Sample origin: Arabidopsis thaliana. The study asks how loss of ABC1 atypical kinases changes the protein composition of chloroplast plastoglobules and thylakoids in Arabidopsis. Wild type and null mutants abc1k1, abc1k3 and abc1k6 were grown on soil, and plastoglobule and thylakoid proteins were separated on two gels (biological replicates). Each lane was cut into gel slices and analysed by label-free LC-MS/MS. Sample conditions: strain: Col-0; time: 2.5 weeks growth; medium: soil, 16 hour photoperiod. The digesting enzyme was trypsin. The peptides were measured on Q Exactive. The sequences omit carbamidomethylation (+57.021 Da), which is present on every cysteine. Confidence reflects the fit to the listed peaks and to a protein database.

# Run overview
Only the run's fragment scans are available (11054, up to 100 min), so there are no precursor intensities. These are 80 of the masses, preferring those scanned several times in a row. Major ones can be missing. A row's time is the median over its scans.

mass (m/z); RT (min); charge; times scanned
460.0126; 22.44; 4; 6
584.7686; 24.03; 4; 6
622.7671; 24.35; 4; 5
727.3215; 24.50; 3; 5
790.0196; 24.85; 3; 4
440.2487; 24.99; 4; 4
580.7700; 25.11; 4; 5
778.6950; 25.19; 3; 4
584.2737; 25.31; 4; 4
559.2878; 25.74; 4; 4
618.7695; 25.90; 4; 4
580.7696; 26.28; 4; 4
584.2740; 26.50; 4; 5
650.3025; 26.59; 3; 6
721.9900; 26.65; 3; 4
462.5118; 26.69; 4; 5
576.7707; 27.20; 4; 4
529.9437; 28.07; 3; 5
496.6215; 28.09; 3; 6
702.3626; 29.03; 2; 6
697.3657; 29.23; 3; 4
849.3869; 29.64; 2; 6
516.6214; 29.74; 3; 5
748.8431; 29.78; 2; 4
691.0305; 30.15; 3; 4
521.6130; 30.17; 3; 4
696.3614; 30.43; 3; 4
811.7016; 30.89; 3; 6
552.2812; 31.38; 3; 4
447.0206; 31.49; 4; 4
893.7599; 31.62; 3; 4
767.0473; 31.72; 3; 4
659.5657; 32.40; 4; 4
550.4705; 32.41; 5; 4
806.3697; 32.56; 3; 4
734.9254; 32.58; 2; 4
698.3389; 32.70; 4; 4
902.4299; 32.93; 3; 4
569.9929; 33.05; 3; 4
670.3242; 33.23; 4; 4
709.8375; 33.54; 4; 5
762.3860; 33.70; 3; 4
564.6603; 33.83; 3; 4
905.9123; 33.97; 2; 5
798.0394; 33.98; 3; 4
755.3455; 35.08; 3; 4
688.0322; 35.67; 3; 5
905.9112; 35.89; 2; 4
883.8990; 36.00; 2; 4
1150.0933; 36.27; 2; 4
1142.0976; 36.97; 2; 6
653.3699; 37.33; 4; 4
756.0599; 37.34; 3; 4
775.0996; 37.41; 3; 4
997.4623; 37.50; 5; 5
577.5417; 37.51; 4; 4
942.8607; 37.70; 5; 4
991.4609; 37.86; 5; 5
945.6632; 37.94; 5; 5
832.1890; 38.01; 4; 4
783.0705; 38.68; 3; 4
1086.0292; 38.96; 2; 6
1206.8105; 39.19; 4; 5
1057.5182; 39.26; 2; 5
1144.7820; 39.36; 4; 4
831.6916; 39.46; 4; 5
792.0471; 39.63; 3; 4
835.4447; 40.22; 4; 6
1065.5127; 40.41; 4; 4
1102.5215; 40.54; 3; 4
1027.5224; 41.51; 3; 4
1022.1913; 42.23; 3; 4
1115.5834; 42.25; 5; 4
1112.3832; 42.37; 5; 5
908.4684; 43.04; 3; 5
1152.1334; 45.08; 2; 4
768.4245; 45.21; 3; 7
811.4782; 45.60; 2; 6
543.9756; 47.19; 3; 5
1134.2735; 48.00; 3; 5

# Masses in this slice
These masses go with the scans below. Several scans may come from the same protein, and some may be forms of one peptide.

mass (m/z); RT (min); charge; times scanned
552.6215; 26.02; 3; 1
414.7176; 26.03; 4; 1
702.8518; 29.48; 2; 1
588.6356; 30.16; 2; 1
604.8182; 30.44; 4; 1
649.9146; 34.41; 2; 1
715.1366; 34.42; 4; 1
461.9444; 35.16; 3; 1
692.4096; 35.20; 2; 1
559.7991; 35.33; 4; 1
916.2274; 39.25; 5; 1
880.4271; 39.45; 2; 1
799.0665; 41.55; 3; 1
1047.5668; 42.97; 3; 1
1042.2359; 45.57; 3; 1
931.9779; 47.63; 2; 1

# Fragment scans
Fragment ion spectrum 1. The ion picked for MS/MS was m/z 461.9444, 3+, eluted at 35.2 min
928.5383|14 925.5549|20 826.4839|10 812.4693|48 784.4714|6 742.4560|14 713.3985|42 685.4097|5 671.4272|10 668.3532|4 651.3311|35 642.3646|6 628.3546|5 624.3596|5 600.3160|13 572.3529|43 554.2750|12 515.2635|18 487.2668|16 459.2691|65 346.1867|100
Identified fragments:
ion	m/z
y4	346.1867
y5	459.2691
y6	572.3529
y7	671.4272
y8	742.4560
y9	928.5383
b5	642.3646
b6	713.3985
b7	812.4693
b8	925.5549
b5-H2O	624.3596
a6	685.4097
a7	784.4714
Interpretation: LVDKWAVLIGGGR
How sure: very high
From: Nicotinate-nucleotide pyrophosphorylase [carboxylating], chloroplastic (QPT, Q9ZU32)

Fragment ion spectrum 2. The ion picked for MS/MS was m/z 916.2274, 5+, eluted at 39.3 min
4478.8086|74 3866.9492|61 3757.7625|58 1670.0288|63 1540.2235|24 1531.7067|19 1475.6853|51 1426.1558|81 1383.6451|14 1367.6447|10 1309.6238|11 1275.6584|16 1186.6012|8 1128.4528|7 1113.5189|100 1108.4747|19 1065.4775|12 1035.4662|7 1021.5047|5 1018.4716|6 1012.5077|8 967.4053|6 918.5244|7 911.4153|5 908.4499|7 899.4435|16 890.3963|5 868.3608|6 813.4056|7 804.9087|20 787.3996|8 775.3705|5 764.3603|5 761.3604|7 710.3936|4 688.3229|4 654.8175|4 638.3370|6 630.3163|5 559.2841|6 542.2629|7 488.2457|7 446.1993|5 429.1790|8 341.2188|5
Identified fragments: no ion series assigned
Interpretation: no confident match

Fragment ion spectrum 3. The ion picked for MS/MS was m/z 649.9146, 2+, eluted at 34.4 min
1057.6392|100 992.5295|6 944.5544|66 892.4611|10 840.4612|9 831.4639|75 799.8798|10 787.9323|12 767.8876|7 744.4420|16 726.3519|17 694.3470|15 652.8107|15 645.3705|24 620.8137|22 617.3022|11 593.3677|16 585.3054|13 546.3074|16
Identified fragments:
ion	m/z
y5	546.3074
y6	645.3705
y7	744.4420
y8	831.4639
y9	944.5544
y10	1057.6392
y11^2+	593.3677
Interpretation: LKLLSVVSGLNR
How sure: very high
From: Plastid-lipid-associated protein 6, chloroplastic (PAP6, Q9LW57)

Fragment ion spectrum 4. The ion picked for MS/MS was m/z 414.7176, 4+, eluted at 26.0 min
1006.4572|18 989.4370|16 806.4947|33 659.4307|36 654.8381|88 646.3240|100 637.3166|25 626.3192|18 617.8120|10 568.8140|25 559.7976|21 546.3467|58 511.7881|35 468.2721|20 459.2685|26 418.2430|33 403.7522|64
Identified fragments:
ion	m/z
y3	418.2430
y4	546.3467
y5	659.4307
y6	806.4947
y6^2+	403.7522
y7^2+	468.2721
y8^2+	511.7881
y9^2+	568.8140
y10^2+	626.3192
y11^2+	654.8381
y7-H2O^2+	459.2685
y9-H2O^2+	559.7976
y10-NH3^2+	617.8120
y11-NH3^2+	646.3240
Interpretation: LAYGDNSEFIKDKR
How sure: very high
From: Aspartate aminotransferase, mitochondrial (ASP1, P46643)

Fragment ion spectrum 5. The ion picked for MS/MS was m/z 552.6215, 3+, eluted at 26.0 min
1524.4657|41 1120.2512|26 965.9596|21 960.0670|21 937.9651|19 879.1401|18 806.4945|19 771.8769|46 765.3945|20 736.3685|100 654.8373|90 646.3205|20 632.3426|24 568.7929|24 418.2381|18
The same neutral mass as scan 4, in a different charge state and at about the same time. The peaks in common include that scan's y3, y6 and y11^2+.
Identified fragments:
ion	m/z
y3	418.2381
y6	806.4945
y11^2+	654.8373
y12^2+	736.3685
y13^2+	771.8769
y11-NH3^2+	646.3205
Interpretation: LAYGDNSEFIKDKR
How sure: high
From: Aspartate aminotransferase, mitochondrial (ASP1, P46643)

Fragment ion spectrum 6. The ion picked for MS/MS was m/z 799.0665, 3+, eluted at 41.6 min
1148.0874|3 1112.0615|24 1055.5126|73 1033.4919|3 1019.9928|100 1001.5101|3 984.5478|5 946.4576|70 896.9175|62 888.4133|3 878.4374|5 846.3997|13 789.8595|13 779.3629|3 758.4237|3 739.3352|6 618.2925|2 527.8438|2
Identified fragments:
ion	m/z
y11^2+	739.3352
y12^2+	789.8595
y13^2+	846.3997
y14^2+	896.9175
y15^2+	946.4576
y16^2+	1019.9928
y17^2+	1055.5126
y18^2+	1112.0615
y14-NH3^2+	888.4133
Interpretation: TALAFVTLTNEGEREFMFYR
How sure: high
From: Probable fructokinase-6, chloroplastic (At1g66430, Q9C524)

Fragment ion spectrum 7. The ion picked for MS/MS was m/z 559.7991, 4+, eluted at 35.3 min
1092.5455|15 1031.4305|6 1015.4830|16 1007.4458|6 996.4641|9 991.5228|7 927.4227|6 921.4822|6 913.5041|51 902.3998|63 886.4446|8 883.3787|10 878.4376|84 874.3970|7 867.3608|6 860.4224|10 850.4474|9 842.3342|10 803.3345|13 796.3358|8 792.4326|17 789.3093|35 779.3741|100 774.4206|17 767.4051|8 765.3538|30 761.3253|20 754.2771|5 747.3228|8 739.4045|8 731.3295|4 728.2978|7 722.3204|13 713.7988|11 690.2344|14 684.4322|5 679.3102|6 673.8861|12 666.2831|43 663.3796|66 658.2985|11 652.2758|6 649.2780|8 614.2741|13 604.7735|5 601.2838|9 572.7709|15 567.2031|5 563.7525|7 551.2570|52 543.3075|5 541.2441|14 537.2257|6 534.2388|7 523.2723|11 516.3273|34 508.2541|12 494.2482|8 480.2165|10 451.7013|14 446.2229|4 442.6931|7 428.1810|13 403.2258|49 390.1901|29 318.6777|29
Identified fragments: no ion series assigned
Interpretation: none found

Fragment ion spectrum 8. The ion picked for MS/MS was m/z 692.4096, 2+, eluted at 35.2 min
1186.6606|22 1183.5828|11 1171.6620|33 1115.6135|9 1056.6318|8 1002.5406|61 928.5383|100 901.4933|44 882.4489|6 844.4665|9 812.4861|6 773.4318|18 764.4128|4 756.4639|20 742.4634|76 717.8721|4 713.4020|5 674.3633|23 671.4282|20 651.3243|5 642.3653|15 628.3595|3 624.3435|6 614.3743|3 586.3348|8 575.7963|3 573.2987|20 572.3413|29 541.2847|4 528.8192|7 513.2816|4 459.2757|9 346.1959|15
The same neutral mass as scan 1, in a different charge state and at about the same time. The peaks in common include scan 1's b5, b6, y5, y6, y7, y8 and y9.
Identified fragments:
ion	m/z
y5	459.2757
y6	572.3413
y7	671.4282
y8	742.4634
y9	928.5383
y10	1056.6318
y10^2+	528.8192
y11	1171.6620
y11^2+	586.3348
b5	642.3653
b6	713.4020
b5-H2O	624.3435
Interpretation: LVDKWAVLIGGGR
How sure: very high
From: Nicotinate-nucleotide pyrophosphorylase [carboxylating], chloroplastic (QPT, Q9ZU32)
Probably mixed in: VVALTGAVTPPGFR [z=2] - y6 674.3633, y7 773.4318, b9 812.4861, y8 844.4665, y9 901.4933, y10 1002.5406, y12 1186.6606

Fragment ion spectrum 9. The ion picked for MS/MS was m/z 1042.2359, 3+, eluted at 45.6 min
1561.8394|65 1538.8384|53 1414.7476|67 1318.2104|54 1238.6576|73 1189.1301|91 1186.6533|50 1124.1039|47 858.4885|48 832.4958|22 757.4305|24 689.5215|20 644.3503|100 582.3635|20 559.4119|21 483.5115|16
Identified fragments:
ion	m/z
y6	644.3503
y7	757.4305
y8	858.4885
y11	1186.6533
y13	1414.7476
y14	1561.8394
y22^2+	1189.1301
y23^2+	1238.6576
Interpretation: LITYGTVMGGLLSEKFLDTNLTIPFAGPR
How sure: high
From: hypothetical protein (AT9943_LOCUS7852, A0A7G2EEC1)

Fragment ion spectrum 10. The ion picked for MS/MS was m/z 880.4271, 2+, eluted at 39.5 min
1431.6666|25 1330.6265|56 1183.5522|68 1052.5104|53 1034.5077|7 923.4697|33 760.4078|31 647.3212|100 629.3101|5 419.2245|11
Identified fragments:
ion	m/z
y5	419.2245
y7	647.3212
y8	760.4078
y9	923.4697
y10	1052.5104
y11	1183.5522
y12	1330.6265
y13	1431.6666
y7-H2O	629.3101
y10-H2O	1034.5077
Interpretation: LAGSTFMEYLPMGGSAK
How sure: very high
From: Aspartate aminotransferase, mitochondrial (ASP1, P46643)

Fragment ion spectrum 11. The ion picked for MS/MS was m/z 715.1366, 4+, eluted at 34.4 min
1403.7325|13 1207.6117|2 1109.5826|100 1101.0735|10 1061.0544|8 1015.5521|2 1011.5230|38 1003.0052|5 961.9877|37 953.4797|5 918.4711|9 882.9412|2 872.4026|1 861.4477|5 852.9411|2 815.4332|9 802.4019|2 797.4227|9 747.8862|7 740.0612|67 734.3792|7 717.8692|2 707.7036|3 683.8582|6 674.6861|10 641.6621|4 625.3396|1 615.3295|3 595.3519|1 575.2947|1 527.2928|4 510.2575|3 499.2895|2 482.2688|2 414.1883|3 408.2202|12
Identified fragments:
ion	m/z
y6	815.4332
y6^2+	408.2202
y10^2+	615.3295
y11^2+	683.8582
y12^2+	747.8862
y13^2+	797.4227
y14^2+	861.4477
y15^2+	918.4711
y16^2+	961.9877
y16^3+	641.6621
y17^2+	1011.5230
y17^3+	674.6861
y18^2+	1061.0544
y18^3+	707.7036
y19^2+	1109.5826
y19^3+	740.0612
y14-NH3^2+	852.9411
y16-NH3^2+	953.4797
y17-NH3^2+	1003.0052
y19-NH3^2+	1101.0735
b5-NH3	510.2575
Interpretation: ILENGIPVVSNQVQHSIVDMRPQQR
How sure: very high
From: hypothetical protein (AT9943_LOCUS7852, A0A7G2EEC1)

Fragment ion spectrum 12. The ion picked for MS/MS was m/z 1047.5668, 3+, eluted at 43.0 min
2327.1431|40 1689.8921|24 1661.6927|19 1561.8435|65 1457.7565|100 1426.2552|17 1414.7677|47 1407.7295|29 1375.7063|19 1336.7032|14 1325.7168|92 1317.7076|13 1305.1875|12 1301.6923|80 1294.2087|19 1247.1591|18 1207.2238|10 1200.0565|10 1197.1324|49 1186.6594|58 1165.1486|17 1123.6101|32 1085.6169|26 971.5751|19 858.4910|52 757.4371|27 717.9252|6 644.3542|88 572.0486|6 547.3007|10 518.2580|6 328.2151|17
Relative to scan 9, this peptide measures about 15.99 Da heavier. Shared peaks include scan 9's y6, y7, y8, y11, y13 and y14. Shifted by that mass, divided by the ion's charge: scan 9's y22^2+ to 1197.1324.
Identified fragments:
ion	m/z
y5	547.3007
y6	644.3542
y7	757.4371
y8	858.4910
y9	971.5751
y10	1085.6169
y11	1186.6594
y12	1301.6923
y13	1414.7677
y14	1561.8435
y21^2+	1123.6101
y22^2+	1197.1324
y25^2+	1325.7168
y27^2+	1457.7565
b27-H2O^2+	1426.2552
Interpretation: LITYGTVM(ox)GGLLSEKFLDTNLTIPFAGPR
How sure: very high
From: hypothetical protein (AT9943_LOCUS7852, A0A7G2EEC1)

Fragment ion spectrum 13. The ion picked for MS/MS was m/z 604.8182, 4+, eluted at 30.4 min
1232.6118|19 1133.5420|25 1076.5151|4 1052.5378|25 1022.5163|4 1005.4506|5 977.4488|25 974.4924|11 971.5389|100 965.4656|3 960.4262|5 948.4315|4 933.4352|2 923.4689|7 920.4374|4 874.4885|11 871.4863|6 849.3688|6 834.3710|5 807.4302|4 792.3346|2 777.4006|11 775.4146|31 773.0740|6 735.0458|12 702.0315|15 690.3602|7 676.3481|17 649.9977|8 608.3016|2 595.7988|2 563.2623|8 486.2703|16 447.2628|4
Identified fragments:
ion	m/z
y4	563.2623
y5	676.3481
y6	775.4146
y7	874.4885
y8	971.5389
y8^2+	486.2703
y17^2+	974.4924
y17^3+	649.9977
y19^2+	1052.5378
y19^3+	702.0315
y20^3+	735.0458
y21^3+	773.0740
Interpretation: VNVGVGAYRDDNGKPVVLECVR
How sure: high
From: Aspartate aminotransferase, mitochondrial (ASP1, P46643)

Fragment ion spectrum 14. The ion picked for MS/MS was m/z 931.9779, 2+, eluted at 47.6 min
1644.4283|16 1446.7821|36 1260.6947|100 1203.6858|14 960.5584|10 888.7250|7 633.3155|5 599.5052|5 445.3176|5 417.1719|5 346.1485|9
Identified fragments:
ion	m/z
y8	960.5584
y10	1203.6858
y11	1260.6947
y12	1446.7821
b3	346.1485
b4	417.1719
Interpretation: MVDAWGGWNLFQGLLR
How sure: high
From: hypothetical protein (AT9943_LOCUS7852, A0A7G2EEC1)

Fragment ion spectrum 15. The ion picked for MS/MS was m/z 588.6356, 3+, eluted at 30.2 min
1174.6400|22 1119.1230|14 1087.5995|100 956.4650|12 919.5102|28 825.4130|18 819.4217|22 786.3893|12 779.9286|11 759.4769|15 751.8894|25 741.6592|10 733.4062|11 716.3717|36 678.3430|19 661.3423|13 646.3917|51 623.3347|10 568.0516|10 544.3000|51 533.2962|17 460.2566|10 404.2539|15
Identified fragments:
ion	m/z
y5	646.3917
y6	759.4769
y7	919.5102
y7^2+	460.2566
y9	1087.5995
y9^2+	544.3000
y10	1174.6400
y11^2+	623.3347
y13^2+	716.3717
y14^2+	751.8894
y15^2+	825.4130
Interpretation: LM(ox)ADAASPACILETRK at M+1
How sure: very high
From: Nicotinate-nucleotide pyrophosphorylase [carboxylating], chloroplastic (QPT, Q9ZU32)

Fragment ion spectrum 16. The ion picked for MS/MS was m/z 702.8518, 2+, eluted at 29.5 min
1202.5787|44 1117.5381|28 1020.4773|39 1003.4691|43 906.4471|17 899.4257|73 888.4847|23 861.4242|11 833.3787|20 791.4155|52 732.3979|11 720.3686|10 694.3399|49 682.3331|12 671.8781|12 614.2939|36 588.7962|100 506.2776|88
Identified fragments:
ion	m/z
y4	506.2776
y6	720.3686
y7	791.4155
y8	906.4471
y9	1020.4773
y10^2+	588.7962
b5	614.2939
b8	899.4257
y9-NH3	1003.4691
precursor-NH3^2+	694.3399
Interpretation: IDRNDAVDSMLR
How sure: very high
From: hypothetical protein (AT9943_LOCUS7852, A0A7G2EEC1)

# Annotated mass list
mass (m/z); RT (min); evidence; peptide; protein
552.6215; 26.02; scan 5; LAYGDNSEFIKDKR; ASP1
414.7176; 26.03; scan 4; LAYGDNSEFIKDKR; ASP1
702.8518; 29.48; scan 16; IDRNDAVDSMLR; hypothetical protein (A0A7G2EEC1)
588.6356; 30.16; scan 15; LM(ox)ADAASPACILETRK at M+1; QPT
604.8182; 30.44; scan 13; VNVGVGAYRDDNGKPVVLECVR; ASP1
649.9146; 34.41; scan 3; LKLLSVVSGLNR; PAP6
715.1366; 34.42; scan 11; ILENGIPVVSNQVQHSIVDMRPQQR; hypothetical protein (A0A7G2EEC1)
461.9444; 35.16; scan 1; LVDKWAVLIGGGR; QPT
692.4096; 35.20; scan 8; LVDKWAVLIGGGR; QPT
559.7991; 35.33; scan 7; not assigned; -
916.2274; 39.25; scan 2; not assigned; -
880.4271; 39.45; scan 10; LAGSTFMEYLPMGGSAK; ASP1
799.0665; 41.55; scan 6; TALAFVTLTNEGEREFMFYR; At1g66430
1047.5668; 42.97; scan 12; LITYGTVM(ox)GGLLSEKFLDTNLTIPFAGPR; hypothetical protein (A0A7G2EEC1)
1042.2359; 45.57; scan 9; LITYGTVMGGLLSEKFLDTNLTIPFAGPR; hypothetical protein (A0A7G2EEC1)
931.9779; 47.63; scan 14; MVDAWGGWNLFQGLLR; hypothetical protein (A0A7G2EEC1)

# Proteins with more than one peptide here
- Scans 1, 8 and 15: 2 peptides of Nicotinate-nucleotide pyrophosphorylase [carboxylating], chloroplastic (QPT, Q9ZU32). These scans cover residues 157-172 and 179-191 of its 348 residues.
- Scans 4, 5, 10 and 13: 3 peptides of Aspartate aminotransferase, mitochondrial (ASP1, P46643). These scans cover residues 60-81, 87-103 and 111-124 of its 430 residues.
- Scans 9, 11, 12, 14 and 16: 4 peptides of hypothetical protein (AT9943_LOCUS7852, A0A7G2EEC1). These scans cover residues 75-86, 208-232, 244-272 and 284-299 of its 2252 residues.